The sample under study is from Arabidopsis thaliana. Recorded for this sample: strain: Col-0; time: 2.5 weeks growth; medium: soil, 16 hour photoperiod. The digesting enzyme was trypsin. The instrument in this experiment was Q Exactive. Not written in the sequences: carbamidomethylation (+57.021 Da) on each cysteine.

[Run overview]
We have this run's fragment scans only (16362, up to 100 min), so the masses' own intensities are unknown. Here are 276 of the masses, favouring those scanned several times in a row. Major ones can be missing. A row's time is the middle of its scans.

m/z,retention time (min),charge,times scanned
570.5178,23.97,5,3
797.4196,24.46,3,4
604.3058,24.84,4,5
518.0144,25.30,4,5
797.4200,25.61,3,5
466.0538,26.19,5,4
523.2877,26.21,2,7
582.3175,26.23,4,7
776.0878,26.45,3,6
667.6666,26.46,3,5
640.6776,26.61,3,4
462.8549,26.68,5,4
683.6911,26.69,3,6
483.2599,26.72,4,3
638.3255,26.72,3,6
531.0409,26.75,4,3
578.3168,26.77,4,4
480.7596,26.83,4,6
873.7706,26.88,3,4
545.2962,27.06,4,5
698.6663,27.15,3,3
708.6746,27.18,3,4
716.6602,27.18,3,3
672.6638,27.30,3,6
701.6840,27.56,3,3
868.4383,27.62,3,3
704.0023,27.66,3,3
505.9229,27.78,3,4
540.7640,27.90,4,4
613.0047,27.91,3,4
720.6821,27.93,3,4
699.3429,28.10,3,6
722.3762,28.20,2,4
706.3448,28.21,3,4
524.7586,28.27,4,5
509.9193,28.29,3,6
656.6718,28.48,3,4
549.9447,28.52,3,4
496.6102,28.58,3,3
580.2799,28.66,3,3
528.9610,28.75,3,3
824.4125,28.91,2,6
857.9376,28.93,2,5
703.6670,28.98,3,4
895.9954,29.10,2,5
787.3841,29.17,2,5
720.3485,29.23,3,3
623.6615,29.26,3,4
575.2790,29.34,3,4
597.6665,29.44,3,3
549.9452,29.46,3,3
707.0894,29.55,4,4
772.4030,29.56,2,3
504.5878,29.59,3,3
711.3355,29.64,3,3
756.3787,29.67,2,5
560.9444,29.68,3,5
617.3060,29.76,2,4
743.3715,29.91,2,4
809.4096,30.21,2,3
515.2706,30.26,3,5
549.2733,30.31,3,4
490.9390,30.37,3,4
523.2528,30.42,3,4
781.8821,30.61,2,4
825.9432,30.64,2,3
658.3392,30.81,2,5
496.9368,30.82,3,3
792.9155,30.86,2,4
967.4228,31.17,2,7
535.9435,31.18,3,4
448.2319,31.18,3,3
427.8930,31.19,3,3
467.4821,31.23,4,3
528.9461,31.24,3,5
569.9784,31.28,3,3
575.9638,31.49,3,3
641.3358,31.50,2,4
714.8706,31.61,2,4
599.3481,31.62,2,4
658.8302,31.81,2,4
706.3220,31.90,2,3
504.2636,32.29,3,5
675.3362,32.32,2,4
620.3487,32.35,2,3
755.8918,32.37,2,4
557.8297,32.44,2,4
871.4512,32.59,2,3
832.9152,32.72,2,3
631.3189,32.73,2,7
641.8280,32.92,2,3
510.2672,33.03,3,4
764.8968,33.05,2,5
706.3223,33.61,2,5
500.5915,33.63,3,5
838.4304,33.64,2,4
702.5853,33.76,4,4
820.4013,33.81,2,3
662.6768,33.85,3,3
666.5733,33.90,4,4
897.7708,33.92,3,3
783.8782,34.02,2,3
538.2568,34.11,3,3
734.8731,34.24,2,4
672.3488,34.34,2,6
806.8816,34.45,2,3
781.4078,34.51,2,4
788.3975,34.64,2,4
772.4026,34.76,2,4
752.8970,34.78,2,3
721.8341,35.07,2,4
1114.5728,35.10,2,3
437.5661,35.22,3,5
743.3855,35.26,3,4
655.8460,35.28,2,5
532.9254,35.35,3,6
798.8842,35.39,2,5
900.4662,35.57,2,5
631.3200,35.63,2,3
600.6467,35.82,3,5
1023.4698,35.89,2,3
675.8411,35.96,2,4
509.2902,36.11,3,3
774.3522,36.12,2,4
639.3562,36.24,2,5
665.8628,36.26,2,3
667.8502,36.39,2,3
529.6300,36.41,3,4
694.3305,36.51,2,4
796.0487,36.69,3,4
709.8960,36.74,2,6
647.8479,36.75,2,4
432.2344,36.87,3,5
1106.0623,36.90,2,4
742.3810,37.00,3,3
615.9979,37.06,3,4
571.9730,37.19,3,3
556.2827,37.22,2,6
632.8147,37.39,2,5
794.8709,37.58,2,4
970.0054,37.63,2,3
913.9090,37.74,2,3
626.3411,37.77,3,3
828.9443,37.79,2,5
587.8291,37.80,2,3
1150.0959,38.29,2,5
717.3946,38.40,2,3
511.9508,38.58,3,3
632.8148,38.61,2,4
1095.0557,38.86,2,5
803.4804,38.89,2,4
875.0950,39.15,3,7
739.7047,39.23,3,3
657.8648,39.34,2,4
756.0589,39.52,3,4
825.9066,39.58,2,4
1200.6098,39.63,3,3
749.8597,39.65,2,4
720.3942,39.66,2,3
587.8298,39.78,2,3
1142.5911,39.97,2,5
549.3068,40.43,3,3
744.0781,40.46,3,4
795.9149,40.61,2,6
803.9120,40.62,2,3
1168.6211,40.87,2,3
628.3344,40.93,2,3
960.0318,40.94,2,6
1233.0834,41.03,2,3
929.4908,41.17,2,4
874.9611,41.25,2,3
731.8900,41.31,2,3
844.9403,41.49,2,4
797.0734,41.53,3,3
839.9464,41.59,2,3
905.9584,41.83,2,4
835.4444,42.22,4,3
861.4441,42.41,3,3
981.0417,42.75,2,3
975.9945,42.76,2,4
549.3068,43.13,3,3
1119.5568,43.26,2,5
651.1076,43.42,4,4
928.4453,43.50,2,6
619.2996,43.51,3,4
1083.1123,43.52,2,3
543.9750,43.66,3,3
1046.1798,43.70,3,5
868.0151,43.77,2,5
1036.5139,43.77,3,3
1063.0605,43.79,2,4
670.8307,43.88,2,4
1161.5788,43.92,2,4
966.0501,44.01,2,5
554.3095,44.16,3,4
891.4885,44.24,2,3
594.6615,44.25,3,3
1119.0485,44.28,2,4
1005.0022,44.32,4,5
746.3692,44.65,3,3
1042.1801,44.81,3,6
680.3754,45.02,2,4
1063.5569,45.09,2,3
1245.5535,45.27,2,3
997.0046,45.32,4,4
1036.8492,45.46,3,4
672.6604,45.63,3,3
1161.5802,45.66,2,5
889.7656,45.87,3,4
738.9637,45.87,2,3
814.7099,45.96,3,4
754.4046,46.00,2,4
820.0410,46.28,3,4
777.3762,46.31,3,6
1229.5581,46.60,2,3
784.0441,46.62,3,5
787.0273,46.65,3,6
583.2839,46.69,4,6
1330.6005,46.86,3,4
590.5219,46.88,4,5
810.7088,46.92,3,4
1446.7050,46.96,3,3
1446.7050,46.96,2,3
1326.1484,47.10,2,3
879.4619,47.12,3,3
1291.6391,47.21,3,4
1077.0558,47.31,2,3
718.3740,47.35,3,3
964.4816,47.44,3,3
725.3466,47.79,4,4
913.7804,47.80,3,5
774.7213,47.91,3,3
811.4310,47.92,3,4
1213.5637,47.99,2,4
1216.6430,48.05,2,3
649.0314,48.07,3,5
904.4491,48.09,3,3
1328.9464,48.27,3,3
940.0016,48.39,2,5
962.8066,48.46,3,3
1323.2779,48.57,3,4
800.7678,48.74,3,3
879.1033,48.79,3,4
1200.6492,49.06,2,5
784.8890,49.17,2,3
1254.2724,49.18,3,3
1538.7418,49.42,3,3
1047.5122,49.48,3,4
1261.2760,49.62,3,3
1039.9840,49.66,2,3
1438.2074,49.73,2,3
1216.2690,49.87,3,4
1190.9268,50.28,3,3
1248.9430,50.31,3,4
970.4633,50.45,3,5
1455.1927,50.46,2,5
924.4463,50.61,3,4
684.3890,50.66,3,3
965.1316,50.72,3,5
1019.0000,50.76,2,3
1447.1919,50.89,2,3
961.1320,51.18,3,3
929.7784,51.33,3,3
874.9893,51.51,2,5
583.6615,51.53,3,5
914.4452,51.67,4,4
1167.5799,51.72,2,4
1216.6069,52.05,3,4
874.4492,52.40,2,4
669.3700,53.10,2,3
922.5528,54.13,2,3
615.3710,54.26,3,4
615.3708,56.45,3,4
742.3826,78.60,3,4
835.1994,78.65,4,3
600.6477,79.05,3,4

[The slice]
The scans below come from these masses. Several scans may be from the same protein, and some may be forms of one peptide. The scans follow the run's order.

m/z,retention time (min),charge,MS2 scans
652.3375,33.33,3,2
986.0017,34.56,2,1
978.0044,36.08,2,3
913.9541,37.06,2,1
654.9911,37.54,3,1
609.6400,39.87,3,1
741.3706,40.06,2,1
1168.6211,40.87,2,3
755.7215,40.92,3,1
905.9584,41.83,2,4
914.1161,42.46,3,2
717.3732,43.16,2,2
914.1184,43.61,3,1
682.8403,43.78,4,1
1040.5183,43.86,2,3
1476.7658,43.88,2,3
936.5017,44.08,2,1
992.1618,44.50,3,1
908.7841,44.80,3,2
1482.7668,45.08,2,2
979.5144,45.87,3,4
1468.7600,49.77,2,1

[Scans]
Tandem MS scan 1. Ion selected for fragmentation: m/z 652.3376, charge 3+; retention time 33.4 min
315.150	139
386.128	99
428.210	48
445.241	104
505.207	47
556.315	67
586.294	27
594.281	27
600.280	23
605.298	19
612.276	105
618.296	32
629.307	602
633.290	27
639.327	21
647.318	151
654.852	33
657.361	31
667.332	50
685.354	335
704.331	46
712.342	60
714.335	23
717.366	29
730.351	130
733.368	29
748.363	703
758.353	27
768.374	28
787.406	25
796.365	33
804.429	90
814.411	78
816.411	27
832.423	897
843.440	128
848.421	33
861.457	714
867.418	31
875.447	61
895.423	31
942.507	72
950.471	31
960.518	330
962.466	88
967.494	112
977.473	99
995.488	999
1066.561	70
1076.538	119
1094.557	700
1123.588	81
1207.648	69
Putative peptide: KAQVEEFYVITW(+15.99)NSPK
Match probability: 75%
Could also be: something unlisted - 25%
Source protein: Photosystem I reaction center subunit II-1, chloroplastic (psaD1, Q9S7H1) (or a close relative), if the peptide is right
Ion assignments: 445.24 y4; 647.32 y5; 748.36 y6; 861.46 y7; 960.52 y8; 1123.59 y9; 814.41 y13++; 556.32 b5; 685.35 b6; 832.42 b7; 995.49 b8; 1094.56 b9; 1207.65 b10; 654.85 b11++; 428.21 y4-NH3; 629.31 y5-H2O; 315.15 y5-H2O++; 730.35 y6-H2O; 843.44 y7-H2O; 942.51 y8-H2O; 667.33 b6-H2O; 977.47 b8-H2O; 1076.54 b9-H2O; 657.36 a6; 804.43 a7; 967.49 a8; 1066.56 a9; 505.21 internal TW(+15.99)NS

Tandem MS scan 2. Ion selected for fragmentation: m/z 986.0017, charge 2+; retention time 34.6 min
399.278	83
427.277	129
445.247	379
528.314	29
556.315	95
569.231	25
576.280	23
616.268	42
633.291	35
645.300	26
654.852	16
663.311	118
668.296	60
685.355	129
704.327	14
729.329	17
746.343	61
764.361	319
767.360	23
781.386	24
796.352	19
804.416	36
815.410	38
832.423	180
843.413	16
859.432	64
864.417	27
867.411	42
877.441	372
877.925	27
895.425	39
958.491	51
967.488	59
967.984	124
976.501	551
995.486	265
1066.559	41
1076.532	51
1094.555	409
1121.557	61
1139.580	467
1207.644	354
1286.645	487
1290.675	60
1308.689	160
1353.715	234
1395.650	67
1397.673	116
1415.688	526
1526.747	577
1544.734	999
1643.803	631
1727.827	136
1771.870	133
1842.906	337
Putative peptide: KAQVEEFYVITW(+31.99)NSPK
Match probability: 90%
Could also be: none in contention
Source protein: Photosystem I reaction center subunit II-1, chloroplastic (psaD1, Q9S7H1) (or a close relative)
Ion assignments: 445.25 y4; 663.31 y5; 764.36 y6; 877.44 y7; 1139.58 y9; 1286.65 y10; 1415.69 y11; 1544.73 y12; 1643.80 y13; 1771.87 y14; 1842.91 y15; 556.32 b5; 685.36 b6; 832.42 b7; 995.49 b8; 1094.56 b9; 1207.64 b10; 1308.69 b11; 654.85 b11++; 1526.75 b12; 1727.83 b14; 864.42 b14++; 645.30 y5-H2O; 746.34 y6-H2O; 859.43 y7-H2O; 958.49 y8-H2O; 1121.56 y9-H2O; 1397.67 y11-H2O; 877.93 y14-NH3++; 1290.68 b11-H2O; 528.31 a5; 967.49 a8; 1066.56 a9; 569.23 internal EEFY

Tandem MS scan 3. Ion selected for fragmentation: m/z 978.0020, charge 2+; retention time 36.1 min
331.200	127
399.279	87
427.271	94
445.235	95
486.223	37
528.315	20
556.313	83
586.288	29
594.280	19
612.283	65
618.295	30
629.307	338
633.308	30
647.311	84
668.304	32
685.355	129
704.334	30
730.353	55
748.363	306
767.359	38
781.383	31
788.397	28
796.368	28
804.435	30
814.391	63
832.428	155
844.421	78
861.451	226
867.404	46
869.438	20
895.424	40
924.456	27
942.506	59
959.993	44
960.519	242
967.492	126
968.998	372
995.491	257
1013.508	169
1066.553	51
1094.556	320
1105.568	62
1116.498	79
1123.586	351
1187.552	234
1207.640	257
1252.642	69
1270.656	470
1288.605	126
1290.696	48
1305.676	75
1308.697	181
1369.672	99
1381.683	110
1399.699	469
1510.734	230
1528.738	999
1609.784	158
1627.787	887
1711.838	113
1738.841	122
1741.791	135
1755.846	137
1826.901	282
Against scan 2, this peptide measures about 16.00 Da lighter. Shared peaks include scan 2's b5, b6, b7, b8, b9, b10 and b11. Moved by the same mass: that scan's b14 to 1711.84, y5 to 647.31, y6 to 748.36, y7 to 861.45, y9 to 1123.59.
Putative peptide: KAQVEEFYVITW(+15.99)NSPK
Match probability: 90%
Could also be: none in contention
Source protein: Photosystem I reaction center subunit II-1, chloroplastic (psaD1, Q9S7H1) (or a close relative)
Ion assignments: 331.20 y3; 445.24 y4; 647.31 y5; 748.36 y6; 861.45 y7; 960.52 y8; 1123.59 y9; 1270.66 y10; 1399.70 y11; 1528.74 y12; 1627.79 y13; 814.39 y13++; 1755.85 y14; 1826.90 y15; 427.27 b4; 556.31 b5; 685.36 b6; 832.43 b7; 995.49 b8; 1094.56 b9; 1207.64 b10; 1308.70 b11; 1711.84 b14; 629.31 y5-H2O; 730.35 y6-H2O; 844.42 y7-NH3; 942.51 y8-H2O; 1105.57 y9-H2O; 1252.64 y10-H2O; 1381.68 y11-H2O; 1609.78 y13-H2O; 1738.84 y14-NH3; 869.44 y14-H2O++; 1290.70 b11-H2O; 528.32 a5; 967.49 a8; 969.00 p-H2O++; 486.22 internal QVEE

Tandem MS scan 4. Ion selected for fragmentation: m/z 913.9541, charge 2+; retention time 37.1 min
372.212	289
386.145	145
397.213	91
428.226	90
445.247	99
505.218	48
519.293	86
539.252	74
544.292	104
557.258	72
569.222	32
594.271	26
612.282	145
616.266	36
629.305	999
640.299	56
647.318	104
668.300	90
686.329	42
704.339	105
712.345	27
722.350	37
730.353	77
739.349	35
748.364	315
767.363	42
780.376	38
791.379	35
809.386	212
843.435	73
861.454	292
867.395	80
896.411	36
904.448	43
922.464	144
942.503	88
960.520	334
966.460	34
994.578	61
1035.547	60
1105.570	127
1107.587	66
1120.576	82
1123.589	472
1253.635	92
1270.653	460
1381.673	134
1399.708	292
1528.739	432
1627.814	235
Compared with scan 3, this peptide measures about 128.10 Da lighter. The peaks in common include that scan's y6, y7, y8, y9, y10, y11, y12 and y13. Shifted by that mass: scan 3's b6 to 557.26 (b5 here), b7 to 704.34 (b6 here), b8 to 867.40 (b7 here), b9 to 966.46 (b8 here).
Putative peptide: AQVEEFYVITW(+15.99)NSPK
Match probability: 70%
Could also be: something unlisted - 30%
Source protein: Photosystem I reaction center subunit II-1, chloroplastic (psaD1, Q9S7H1) (or a close relative), if the peptide is right
Ion assignments: 445.25 y4; 647.32 y5; 748.36 y6; 861.45 y7; 960.52 y8; 1123.59 y9; 1270.65 y10; 1399.71 y11; 1528.74 y12; 1627.81 y13; 557.26 b5; 704.34 b6; 867.40 b7; 966.46 b8; 629.31 y5-H2O; 730.35 y6-H2O; 843.44 y7-H2O; 942.50 y8-H2O; 1105.57 y9-H2O; 1253.64 y10-NH3; 1381.67 y11-H2O; 539.25 b5-H2O; 686.33 b6-H2O

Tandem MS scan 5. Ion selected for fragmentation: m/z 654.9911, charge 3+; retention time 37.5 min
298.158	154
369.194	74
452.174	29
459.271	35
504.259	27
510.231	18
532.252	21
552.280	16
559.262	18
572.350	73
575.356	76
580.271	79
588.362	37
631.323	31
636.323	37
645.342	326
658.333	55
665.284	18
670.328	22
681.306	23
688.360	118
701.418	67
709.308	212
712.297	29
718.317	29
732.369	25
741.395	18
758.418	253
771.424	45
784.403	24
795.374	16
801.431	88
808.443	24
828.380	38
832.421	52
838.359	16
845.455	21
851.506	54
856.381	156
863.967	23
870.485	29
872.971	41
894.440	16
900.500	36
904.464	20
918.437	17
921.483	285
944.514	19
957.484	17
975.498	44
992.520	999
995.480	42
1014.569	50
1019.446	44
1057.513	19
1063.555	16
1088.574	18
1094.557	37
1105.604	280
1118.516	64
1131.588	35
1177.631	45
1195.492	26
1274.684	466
Putative peptide: KAQVEEFYVITWNSPK plus an aluminium ion in place of three protons (+23.958 Da), site not determined
Match probability: 40%
Could also be: something unlisted - 60%
Source protein: Photosystem I reaction center subunit II-1, chloroplastic (psaD1, Q9S7H1) (or a close relative), if the peptide is right
Ion assignments: 631.32 y5; 732.37 y6; 845.46 y7; 580.27 b5; 709.31 b6; 856.38 b7; 1019.45 b8; 510.23 b8++; 1118.52 b9

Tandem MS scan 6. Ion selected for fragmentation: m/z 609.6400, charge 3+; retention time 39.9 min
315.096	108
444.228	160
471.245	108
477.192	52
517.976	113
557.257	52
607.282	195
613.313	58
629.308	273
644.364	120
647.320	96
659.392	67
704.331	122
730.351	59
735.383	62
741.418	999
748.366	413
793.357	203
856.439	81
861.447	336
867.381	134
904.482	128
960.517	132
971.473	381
Putative peptide: AQVEEFYVITW(+15.99)NSPK
Match probability: 30%
Could also be: AQVEEFYVITWNSP(+15.99)K - 10%; something unlisted - 60%
Positional isomers that this scan does not fully resolve.
Source protein: Photosystem I reaction center subunit II-1, chloroplastic (psaD1, Q9S7H1) (or a close relative), if the peptide is right
Ion assignments (top candidate): 647.32 y5; 748.37 y6; 861.45 y7; 960.52 y8; 557.26 b5; 704.33 b6; 867.38 b7; 629.31 y5-H2O; 730.35 y6-H2O

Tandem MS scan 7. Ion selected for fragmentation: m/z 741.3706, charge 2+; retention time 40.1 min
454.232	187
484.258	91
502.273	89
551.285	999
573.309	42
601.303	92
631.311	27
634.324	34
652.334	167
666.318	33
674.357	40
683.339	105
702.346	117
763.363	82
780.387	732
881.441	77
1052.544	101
Putative peptide: EAPVGFTPPQLDPN
Match probability: 90%
Could also be: none in contention
Source protein: Photosystem I reaction center subunit II-1, chloroplastic (psaD1, Q9S7H1) (or a close relative)
Ion assignments: 683.34 y6; 780.39 y7; 881.44 y8; 454.23 b5; 601.30 b6; 702.35 b7; 666.32 y6-NH3; 763.36 y7-NH3; 573.31 a6; 674.36 a7; 551.29 internal PPQLD

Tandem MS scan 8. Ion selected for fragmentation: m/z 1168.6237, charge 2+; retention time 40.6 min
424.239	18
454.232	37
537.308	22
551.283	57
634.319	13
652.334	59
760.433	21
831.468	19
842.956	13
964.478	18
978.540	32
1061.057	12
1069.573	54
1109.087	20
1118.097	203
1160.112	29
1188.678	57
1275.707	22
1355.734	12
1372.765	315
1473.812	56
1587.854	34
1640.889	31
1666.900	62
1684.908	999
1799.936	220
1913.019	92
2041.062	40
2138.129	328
Putative peptide: TPPQLDPNTPSPIFAGSTGGLLR
Match probability: 99%
Could also be: none in contention
Source protein: Photosystem I reaction center subunit II-1, chloroplastic (psaD1, Q9S7H1) (or a close relative)
Ion assignments: 760.43 y8; 831.47 y9; 978.54 y10; 1188.68 y12; 1275.71 y13; 1372.77 y14; 1473.81 y15; 1587.85 y16; 1684.91 y17; 842.96 y17++; 1799.94 y18; 1913.02 y19; 2041.06 y20; 2138.13 y21; 1069.57 y21++; 1118.10 y22++; 537.31 b5; 652.33 b6; 964.48 b9; 1355.73 y14-NH3; 1666.90 y17-H2O; 1061.06 y21-NH3++; 1109.09 y22-H2O++; 634.32 b6-H2O; 1160.11 p-NH3++; 454.23 internal PQLD; 551.28 internal PPQLD

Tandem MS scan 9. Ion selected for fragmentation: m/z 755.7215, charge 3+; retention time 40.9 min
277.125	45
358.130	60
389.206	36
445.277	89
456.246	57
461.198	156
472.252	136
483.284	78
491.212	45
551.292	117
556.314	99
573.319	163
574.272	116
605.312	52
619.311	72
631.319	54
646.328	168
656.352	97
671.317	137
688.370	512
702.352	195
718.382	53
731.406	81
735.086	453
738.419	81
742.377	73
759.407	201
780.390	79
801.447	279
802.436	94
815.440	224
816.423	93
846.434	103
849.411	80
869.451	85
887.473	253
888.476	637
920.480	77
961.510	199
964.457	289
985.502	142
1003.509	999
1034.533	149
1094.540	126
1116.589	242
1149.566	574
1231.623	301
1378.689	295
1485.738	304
Putative peptide: GKPAEYLQFDLDSLDQNLAK
Match probability: 50%
Could also be: GKPAEYLQFDIDSLDQNLAK - 50%
The sequence fits with Ile and with Leu.
Source protein: Chlorophyll a-b binding protein CP29.1, chloroplastic (LHCB4.1, Q07473) (or a close relative)
Ion assignments (top candidate): 445.28 y4; 688.37 y6; 801.45 y7; 888.48 y8; 1003.51 y9; 1116.59 y10; 1231.62 y11; 1378.69 y12; 646.33 b6; 759.41 b7; 887.47 b8; 1034.53 b9; 1149.57 b10; 556.31 y5-NH3; 985.50 y9-H2O; 742.38 b7-NH3; 869.45 b8-H2O; 780.39 b14-H2O++; 491.21 internal FDLD; 702.35 internal PAEYLQ

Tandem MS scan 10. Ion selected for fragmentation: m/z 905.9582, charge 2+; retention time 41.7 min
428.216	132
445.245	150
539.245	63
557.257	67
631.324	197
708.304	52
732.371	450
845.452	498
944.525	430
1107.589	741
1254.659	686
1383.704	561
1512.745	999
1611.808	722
Putative peptide: AQVEEFYVITWNSPK
Match probability: 99%
Could also be: none in contention
Source protein: Photosystem I reaction center subunit II-1, chloroplastic (psaD1, Q9S7H1) (or a close relative)
Ion assignments: 445.25 y4; 631.32 y5; 732.37 y6; 845.45 y7; 944.53 y8; 1107.59 y9; 1254.66 y10; 1383.70 y11; 1512.75 y12; 1611.81 y13; 428.22 b4; 557.26 b5; 539.25 b5-H2O

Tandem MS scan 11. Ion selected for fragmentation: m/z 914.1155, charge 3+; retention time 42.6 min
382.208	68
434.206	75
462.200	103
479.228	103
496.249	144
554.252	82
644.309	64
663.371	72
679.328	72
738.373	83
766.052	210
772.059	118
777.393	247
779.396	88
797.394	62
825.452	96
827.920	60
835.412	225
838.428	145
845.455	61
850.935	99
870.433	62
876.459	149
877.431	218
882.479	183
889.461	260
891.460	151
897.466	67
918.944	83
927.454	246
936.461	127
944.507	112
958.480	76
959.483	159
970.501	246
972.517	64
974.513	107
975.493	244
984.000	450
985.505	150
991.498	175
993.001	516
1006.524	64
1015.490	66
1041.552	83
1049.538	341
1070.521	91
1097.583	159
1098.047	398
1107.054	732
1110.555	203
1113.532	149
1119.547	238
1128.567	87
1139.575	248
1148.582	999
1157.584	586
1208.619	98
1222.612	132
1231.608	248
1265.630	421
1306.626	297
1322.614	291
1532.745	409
Putative peptide: GPLNNW(+15.99)ATHLSDPLHTTIIDTFSSS
Match probability: 25%
Could also be: GPLNNWATH(+15.99)LSDPLHTTIIDTFSSS - 10%; something unlisted - 65%
Positional isomers that this scan does not fully resolve.
Source protein: Chlorophyll a-b binding protein CP29.1, chloroplastic (LHCB4.1, Q07473) (or a close relative), if the peptide is right
Ion assignments (top candidate): 382.21 b4; 496.25 b5; 1322.61 b12; 1532.75 b14; 835.41 b15++; 936.46 b17++; 993.00 b18++; 1049.54 b19++; 1107.05 b20++; 1157.58 b21++; 479.23 b5-NH3; 877.43 b16-NH3++; 927.45 b17-H2O++; 984.00 b18-H2O++; 1098.05 b20-H2O++; 1148.58 b21-H2O++; 1222.61 b22-NH3++; 1265.63 b23-H2O++

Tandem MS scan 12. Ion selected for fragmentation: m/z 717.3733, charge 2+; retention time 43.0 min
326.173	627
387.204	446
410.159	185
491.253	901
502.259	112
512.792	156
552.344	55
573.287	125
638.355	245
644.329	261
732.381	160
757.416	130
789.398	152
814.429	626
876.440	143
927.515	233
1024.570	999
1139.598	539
Putative peptide: no confident match

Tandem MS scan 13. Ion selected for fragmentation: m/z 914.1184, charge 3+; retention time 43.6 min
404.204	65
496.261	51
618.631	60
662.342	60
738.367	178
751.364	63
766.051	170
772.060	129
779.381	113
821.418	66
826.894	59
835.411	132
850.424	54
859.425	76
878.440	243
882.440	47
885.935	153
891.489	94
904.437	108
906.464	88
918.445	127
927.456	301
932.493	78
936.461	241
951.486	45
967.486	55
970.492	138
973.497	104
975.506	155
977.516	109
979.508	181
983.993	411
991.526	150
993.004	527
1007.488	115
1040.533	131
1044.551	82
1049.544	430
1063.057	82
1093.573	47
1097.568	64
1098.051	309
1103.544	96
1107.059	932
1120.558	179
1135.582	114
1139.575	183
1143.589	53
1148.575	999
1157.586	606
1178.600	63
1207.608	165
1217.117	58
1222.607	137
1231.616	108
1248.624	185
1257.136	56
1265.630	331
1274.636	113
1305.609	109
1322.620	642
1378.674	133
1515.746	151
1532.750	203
Putative peptide: GPLNNW(+15.99)ATHLSDPLHTTIIDTFSSS
Match probability: 55%
Could also be: GPLNNWATH(+15.99)LSDPLHTTIIDTFSSS - 15%; something unlisted - 30%
Positional isomers that this scan does not fully resolve.
Source protein: Chlorophyll a-b binding protein CP29.1, chloroplastic (LHCB4.1, Q07473) (or a close relative), if the peptide is right
Ion assignments (top candidate): 496.26 b5; 1007.49 b9; 1120.56 b10; 1207.61 b11; 1322.62 b12; 1532.75 b14; 835.41 b15++; 885.94 b16++; 936.46 b17++; 993.00 b18++; 1049.54 b19++; 1107.06 b20++; 1157.59 b21++; 1274.64 b23++; 751.36 b7-H2O; 1103.54 b10-NH3; 1305.61 b12-NH3; 1515.75 b14-NH3; 826.89 b15-NH3++; 927.46 b17-H2O++; 983.99 b18-H2O++; 1040.53 b19-H2O++; 1098.05 b20-H2O++; 1148.58 b21-H2O++; 1222.61 b22-NH3++; 1265.63 b23-H2O++

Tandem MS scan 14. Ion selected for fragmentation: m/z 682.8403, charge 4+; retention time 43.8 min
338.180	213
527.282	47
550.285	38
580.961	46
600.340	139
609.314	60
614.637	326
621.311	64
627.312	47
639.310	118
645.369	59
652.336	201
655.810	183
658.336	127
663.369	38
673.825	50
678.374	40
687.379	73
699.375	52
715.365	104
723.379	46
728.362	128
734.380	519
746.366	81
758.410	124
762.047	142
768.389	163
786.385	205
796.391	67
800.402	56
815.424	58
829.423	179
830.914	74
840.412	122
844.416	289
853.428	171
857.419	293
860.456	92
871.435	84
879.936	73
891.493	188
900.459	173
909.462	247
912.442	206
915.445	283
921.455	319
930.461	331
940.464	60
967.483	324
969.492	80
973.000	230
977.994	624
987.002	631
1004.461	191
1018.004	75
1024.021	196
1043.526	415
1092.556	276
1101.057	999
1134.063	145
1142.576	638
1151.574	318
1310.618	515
Putative peptide: GPLNNW(+3.99)ATHLSDPLHTTIIDTFSSS
Match probability: 30%
Could also be: something unlisted - 70%
Source protein: Chlorophyll a-b binding protein CP29.1, chloroplastic (LHCB4.1, Q07473) (or a close relative), if the peptide is right
Ion assignments: 1310.62 b12; 655.81 b12++; 879.94 b16++; 930.46 b17++; 987.00 b18++; 658.34 b18+++; 1101.06 b20++; 734.38 b20+++; 1151.57 b21++; 652.34 y12-H2O++; 840.41 b8-H2O; 921.46 b17-H2O++; 977.99 b18-H2O++; 1092.56 b20-NH3++; 1142.58 b21-H2O++

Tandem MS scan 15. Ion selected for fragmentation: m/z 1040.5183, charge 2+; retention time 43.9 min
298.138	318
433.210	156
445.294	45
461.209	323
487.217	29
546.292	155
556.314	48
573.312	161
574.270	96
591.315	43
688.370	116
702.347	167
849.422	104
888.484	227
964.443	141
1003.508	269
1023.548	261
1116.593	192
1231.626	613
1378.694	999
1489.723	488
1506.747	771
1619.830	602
Putative peptide: PAEYLQFDLDSLDQNLAK
Match probability: 50%
Could also be: PAEYLQFDIDSLDQNLAK - 50%
The sequence fits with Ile and with Leu.
Source protein: Chlorophyll a-b binding protein CP29.1, chloroplastic (LHCB4.1, Q07473) (or a close relative)
Ion assignments (top candidate): 688.37 y6; 888.48 y8; 1003.51 y9; 1116.59 y10; 1231.63 y11; 1378.69 y12; 1506.75 y13; 1619.83 y14; 298.14 b3; 461.21 b4; 702.35 b6; 849.42 b7; 964.44 b8; 556.31 y5-NH3; 1489.72 y13-NH3; 433.21 a4

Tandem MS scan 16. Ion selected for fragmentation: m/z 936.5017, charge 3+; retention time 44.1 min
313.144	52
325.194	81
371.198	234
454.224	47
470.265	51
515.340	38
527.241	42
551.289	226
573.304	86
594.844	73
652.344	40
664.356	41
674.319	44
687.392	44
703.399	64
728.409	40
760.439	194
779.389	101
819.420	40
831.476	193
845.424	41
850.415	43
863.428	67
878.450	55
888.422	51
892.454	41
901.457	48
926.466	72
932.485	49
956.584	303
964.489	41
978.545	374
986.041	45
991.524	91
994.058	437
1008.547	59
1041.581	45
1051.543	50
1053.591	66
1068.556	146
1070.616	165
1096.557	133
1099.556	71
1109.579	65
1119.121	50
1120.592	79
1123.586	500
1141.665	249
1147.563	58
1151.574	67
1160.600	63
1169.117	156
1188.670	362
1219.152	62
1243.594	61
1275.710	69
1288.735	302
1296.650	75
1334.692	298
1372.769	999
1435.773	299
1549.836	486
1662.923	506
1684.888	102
Relative to scan 8, this peptide measures about 471.25 Da heavier. The peaks in common include that scan's y8, y9, y10, y12, y13, y14 and y17. Moved by the same mass: scan 8's b5 to 1008.55 (b10 here), b6 to 1123.59 (b11 here).
Putative peptide: APVGFTPPQLDPNTPSPIFAGSTGGLLR
Match probability: 90%
Could also be: none in contention
Source protein: Photosystem I reaction center subunit II-1, chloroplastic (psaD1, Q9S7H1) (or a close relative)
Ion assignments: 515.34 y5; 703.40 y7; 760.44 y8; 831.48 y9; 978.55 y10; 1188.67 y12; 594.84 y12++; 1275.71 y13; 1372.77 y14; 1684.89 y17; 325.19 b4; 573.30 b6; 1008.55 b10; 1123.59 b11; 1334.69 b13; 728.41 y15-H2O++; 1109.58 y22-NH3++; 652.34 b7-H2O; 878.45 b9-NH3; 991.52 b10-NH3; 551.29 internal PPQLD

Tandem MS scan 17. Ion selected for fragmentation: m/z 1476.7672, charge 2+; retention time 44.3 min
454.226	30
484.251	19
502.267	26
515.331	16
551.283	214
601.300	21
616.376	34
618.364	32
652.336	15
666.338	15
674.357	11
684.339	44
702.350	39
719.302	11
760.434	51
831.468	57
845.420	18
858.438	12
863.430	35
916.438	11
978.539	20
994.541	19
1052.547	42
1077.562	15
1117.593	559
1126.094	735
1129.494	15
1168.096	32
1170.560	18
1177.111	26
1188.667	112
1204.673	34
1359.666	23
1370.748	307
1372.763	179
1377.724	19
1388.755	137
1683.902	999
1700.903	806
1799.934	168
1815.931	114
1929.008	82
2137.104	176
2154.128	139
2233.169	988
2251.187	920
Putative peptide: EAPVGFTPPQLDPNTPSP(+15.99)IFAGSTGGLLR
Match probability: 40%
Could also be: EAPVGFTPPQLDPNTP(+15.99)SPIFAGSTGGLLR - 25%; EAPVGFTPPQLDP(+15.99)NTPSPIFAGSTGGLLR - 10%; something unlisted - 25%
Positional isomers that this scan does not fully resolve.
Source protein: Photosystem I reaction center subunit II-1, chloroplastic (psaD1, Q9S7H1) (or a close relative), if the peptide is right
Ion assignments (top candidate): 515.33 y5; 616.38 y6; 760.43 y8; 831.47 y9; 978.54 y10; 1204.67 y12; 1388.76 y14; 1700.90 y17; 1815.93 y18; 1929.01 y19; 2154.13 y21; 1077.56 y21++; 2251.19 y22; 1126.09 y22++; 601.30 b6; 702.35 b7; 1370.75 y14-H2O; 2137.10 y21-NH3; 2233.17 y22-H2O; 1168.10 y23-NH3++; 684.34 b7-H2O; 674.36 a7; 502.27 internal PVGFT; 551.28 internal PPQLD

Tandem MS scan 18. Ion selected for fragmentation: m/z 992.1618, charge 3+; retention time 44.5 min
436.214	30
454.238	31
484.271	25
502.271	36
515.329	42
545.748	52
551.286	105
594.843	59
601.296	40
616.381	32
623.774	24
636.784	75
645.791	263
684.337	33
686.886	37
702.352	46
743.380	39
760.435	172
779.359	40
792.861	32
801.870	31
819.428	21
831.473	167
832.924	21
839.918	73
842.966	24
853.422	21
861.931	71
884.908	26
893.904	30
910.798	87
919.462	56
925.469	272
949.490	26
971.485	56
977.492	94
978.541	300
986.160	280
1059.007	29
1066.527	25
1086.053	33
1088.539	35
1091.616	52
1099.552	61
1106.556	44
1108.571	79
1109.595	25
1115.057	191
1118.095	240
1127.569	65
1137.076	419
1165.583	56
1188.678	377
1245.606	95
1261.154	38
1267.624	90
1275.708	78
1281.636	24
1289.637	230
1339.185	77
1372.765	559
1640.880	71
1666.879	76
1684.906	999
Compared with scan 16, this peptide measures about 166.98 Da heavier. The peaks in common include scan 16's y8, y9, y10, y12, y12++, y13, y14 and y17.
Putative peptide: EAPVGFTPPQLDPNTPSPIFAGSTGGLLR plus a calcium ion in place of two protons (+37.947 Da), site not determined
Match probability: 90%
Could also be: none in contention
Source protein: Photosystem I reaction center subunit II-1, chloroplastic (psaD1, Q9S7H1) (or a close relative)
Ion assignments: 515.33 y5; 616.38 y6; 760.44 y8; 831.47 y9; 978.54 y10; 1091.62 y11; 1188.68 y12; 594.84 y12++; 1275.71 y13; 1372.77 y14; 686.89 y14++; 1684.91 y17; 842.97 y17++; 1088.54 y21++; 1137.08 y22++; 1289.64 y25++; 1339.19 y26++; 925.47 y27+++; 454.24 b5; 601.30 b6; 702.35 b7; 1666.88 y17-H2O; 436.21 b5-H2O; 684.34 b7-H2O; 986.16 p-H2O+++; 502.27 internal PVGFT

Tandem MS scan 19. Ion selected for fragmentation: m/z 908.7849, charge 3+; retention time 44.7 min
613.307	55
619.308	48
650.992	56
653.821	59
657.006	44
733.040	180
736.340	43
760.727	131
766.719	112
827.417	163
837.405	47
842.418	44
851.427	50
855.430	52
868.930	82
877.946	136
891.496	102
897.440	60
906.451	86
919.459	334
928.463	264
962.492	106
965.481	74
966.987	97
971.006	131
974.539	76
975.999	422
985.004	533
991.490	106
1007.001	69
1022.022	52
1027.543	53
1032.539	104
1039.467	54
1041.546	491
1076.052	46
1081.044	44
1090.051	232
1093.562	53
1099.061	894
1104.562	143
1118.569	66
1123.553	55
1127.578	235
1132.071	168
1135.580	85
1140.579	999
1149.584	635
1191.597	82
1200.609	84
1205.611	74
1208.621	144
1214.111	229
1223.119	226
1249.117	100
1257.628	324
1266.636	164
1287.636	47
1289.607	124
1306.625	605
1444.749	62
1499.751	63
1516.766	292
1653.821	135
Putative peptide: GPLNNWATHLSDPLHTTIIDTFSSS
Match probability: 99%
Could also be: none in contention
Source protein: Chlorophyll a-b binding protein CP29.1, chloroplastic (LHCB4.1, Q07473) (or a close relative)
Ion assignments: 1104.56 b10; 1191.60 b11; 1306.63 b12; 653.82 b12++; 1516.77 b14; 1653.82 b15; 827.42 b15++; 877.95 b16++; 928.46 b17++; 985.00 b18++; 1041.55 b19++; 1099.06 b20++; 1149.58 b21++; 1223.12 b22++; 1266.64 b23++; 851.43 y8-H2O; 736.34 b7-NH3; 1289.61 b12-NH3; 868.93 b16-H2O++; 919.46 b17-H2O++; 976.00 b18-H2O++; 1032.54 b19-H2O++; 1090.05 b20-H2O++; 1140.58 b21-H2O++; 1214.11 b22-H2O++; 1257.63 b23-H2O++

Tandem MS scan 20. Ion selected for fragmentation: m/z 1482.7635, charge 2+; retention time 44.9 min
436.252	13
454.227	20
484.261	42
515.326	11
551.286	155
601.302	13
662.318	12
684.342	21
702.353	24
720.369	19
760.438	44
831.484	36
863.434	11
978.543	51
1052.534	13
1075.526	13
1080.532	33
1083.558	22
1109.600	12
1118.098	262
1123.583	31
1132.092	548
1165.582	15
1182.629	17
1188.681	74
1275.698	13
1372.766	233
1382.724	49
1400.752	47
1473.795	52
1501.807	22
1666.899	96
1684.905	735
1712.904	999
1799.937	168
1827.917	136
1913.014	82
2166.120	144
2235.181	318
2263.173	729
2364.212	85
Putative peptide: unidentified

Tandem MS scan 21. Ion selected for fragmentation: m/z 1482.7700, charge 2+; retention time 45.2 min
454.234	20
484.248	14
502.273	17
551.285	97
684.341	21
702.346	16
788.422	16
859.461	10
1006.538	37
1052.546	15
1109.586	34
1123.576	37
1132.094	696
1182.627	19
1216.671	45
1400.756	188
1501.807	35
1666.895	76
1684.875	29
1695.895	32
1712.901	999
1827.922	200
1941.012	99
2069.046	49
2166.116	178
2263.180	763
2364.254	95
Relative to scan 18, the neutral mass is about 9.94 Da lighter. Shared peaks include that scan's b5 and b7. Shifted by that mass, divided by the ion's charge: scan 18's y22++ to 1132.09.
Putative peptide: EAPVGFTPPQLDPNTPSPIFAGS(+27.99)TGGLLR
Match probability: 55%
Could also be: EAPVGFTPPQLDPNTPSPIFAGST(+27.99)GGLLR - 30%; something unlisted - 15%
Positional isomers that this scan does not fully resolve.
Source protein: Photosystem I reaction center subunit II-1, chloroplastic (psaD1, Q9S7H1) (or a close relative)
Ion assignments (top candidate): 788.42 y8; 859.46 y9; 1006.54 y10; 1216.67 y12; 1400.76 y14; 1501.81 y15; 1712.90 y17; 1827.92 y18; 1941.01 y19; 2069.05 y20; 2166.12 y21; 2263.18 y22; 1132.09 y22++; 2364.25 y23; 1182.63 y23++; 454.23 b5; 702.35 b7; 1695.90 y17-NH3; 1123.58 y22-NH3++; 684.34 b7-H2O; 551.29 internal PPQLD

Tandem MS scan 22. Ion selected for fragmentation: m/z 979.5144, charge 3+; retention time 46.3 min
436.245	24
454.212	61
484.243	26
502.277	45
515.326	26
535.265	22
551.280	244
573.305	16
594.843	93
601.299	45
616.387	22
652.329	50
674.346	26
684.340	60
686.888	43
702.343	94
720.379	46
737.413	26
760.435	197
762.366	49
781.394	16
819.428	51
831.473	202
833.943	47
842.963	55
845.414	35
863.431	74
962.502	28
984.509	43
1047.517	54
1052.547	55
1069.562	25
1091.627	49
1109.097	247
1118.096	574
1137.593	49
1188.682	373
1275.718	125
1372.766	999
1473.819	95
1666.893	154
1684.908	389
Against scan 18, this peptide measures about 37.94 Da lighter. The peaks in common include scan 18's y11, y12, y12++, y13, y14, y14++, y17 and y17++. Shifted by that mass, divided by the ion's charge: that scan's y21++ to 1069.56, y22++ to 1118.10.
Putative peptide: EAPVGFTPPQLDPNTPSPIFAGSTGGLLR
Match probability: 99%
Could also be: none in contention
Source protein: Photosystem I reaction center subunit II-1, chloroplastic (psaD1, Q9S7H1) (or a close relative)
Ion assignments: 515.33 y5; 616.39 y6; 760.44 y8; 831.47 y9; 1091.63 y11; 1188.68 y12; 594.84 y12++; 1275.72 y13; 1372.77 y14; 686.89 y14++; 1473.82 y15; 737.41 y15++; 1684.91 y17; 842.96 y17++; 1069.56 y21++; 1118.10 y22++; 601.30 b6; 702.34 b7; 1137.59 b11; 1666.89 y17-H2O; 833.94 y17-H2O++; 1109.10 y22-H2O++; 684.34 b7-H2O; 781.39 b8-H2O; 573.31 a6

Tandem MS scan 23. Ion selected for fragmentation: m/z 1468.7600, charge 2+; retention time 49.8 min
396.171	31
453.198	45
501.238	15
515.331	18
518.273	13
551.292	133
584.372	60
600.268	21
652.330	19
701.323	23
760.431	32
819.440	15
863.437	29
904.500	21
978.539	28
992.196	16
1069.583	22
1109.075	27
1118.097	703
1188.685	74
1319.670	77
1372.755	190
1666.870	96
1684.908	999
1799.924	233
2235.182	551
The same neutral mass as scan 22, in a different charge state, but 4 min later. The peaks in common include that scan's y5, y8, y12, y14, y17, y21++ and y22++.
Putative peptide: EAPVGFTPPQLDPNTPSPIFAGSTGGLLR
Match probability: 90%
Could also be: none in contention
Source protein: Photosystem I reaction center subunit II-1, chloroplastic (psaD1, Q9S7H1) (or a close relative)
Ion assignments: 515.33 y5; 760.43 y8; 978.54 y10; 1188.69 y12; 1372.76 y14; 1684.91 y17; 1799.92 y18; 1069.58 y21++; 2235.18 y22; 1118.10 y22++; 1109.08 y22-H2O++

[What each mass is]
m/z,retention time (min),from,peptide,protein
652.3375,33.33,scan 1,KAQVEEFYVITW(+15.99)NSPK (uncertain),"psaD1 (or a close relative), if the peptide is right"
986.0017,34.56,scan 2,KAQVEEFYVITW(+31.99)NSPK,psaD1 (or a close relative)
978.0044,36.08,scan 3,KAQVEEFYVITW(+15.99)NSPK,psaD1 (or a close relative)
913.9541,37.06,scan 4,AQVEEFYVITW(+15.99)NSPK (uncertain),"psaD1 (or a close relative), if the peptide is right"
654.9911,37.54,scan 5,"KAQVEEFYVITWNSPK plus an aluminium ion in place of three protons (+23.958 Da), site not determined (only a guess)","psaD1 (or a close relative), if the peptide is right"
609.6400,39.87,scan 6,AQVEEFYVITW(+15.99)NSPK (only a guess),"psaD1 (or a close relative), if the peptide is right"
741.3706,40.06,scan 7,EAPVGFTPPQLDPN,psaD1 (or a close relative)
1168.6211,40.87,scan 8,TPPQLDPNTPSPIFAGSTGGLLR,psaD1 (or a close relative)
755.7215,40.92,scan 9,GKPAEYLQFDLDSLDQNLAK (I or L uncertain),LHCB4.1 (or a close relative)
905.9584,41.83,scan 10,AQVEEFYVITWNSPK,psaD1 (or a close relative)
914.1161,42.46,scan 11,GPLNNW(+15.99)ATHLSDPLHTTIIDTFSSS (only a guess),"LHCB4.1 (or a close relative), if the peptide is right"
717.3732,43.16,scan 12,unknown,-
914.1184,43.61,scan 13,GPLNNW(+15.99)ATHLSDPLHTTIIDTFSSS (uncertain),"LHCB4.1 (or a close relative), if the peptide is right"
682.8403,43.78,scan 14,GPLNNW(+3.99)ATHLSDPLHTTIIDTFSSS (only a guess),"LHCB4.1 (or a close relative), if the peptide is right"
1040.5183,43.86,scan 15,PAEYLQFDLDSLDQNLAK (I or L uncertain),LHCB4.1 (or a close relative)
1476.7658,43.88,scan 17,EAPVGFTPPQLDPNTPSP(+15.99)IFAGSTGGLLR (only a guess),"psaD1 (or a close relative), if the peptide is right"
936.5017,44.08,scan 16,APVGFTPPQLDPNTPSPIFAGSTGGLLR,psaD1 (or a close relative)
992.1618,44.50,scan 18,EAPVGFTPPQLDPNTPSPIFAGSTGGLLR + a calcium ion in place of two protons (+37.947 Da) (site open),psaD1 (or a close relative)
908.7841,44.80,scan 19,GPLNNWATHLSDPLHTTIIDTFSSS,LHCB4.1 (or a close relative)
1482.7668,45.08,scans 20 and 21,EAPVGFTPPQLDPNTPSPIFAGS(+27.99)TGGLLR (site uncertain),psaD1 (or a close relative)
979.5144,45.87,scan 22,EAPVGFTPPQLDPNTPSPIFAGSTGGLLR,psaD1 (or a close relative)
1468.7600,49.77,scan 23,EAPVGFTPPQLDPNTPSPIFAGSTGGLLR,psaD1 (or a close relative)

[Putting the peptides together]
- Scans 2, 3, 7, 8, 10, 16, 18, 21, 22 and 23: 6 peptides of Photosystem I reaction center subunit II-1, chloroplastic (psaD1, Q9S7H1). These scans cover residues 62-106 of its 208 residues. Each could also come from a close relative. Scans 1, 4, 5, 6 and 17 may belong here too.
- Scans 9, 15 and 19: 3 peptides of Chlorophyll a-b binding protein CP29.1, chloroplastic (LHCB4.1, Q07473). These scans cover residues 84-103 and 266-290 of its 290 residues. Each could also come from a close relative. Scans 11, 13 and 14 may belong here too.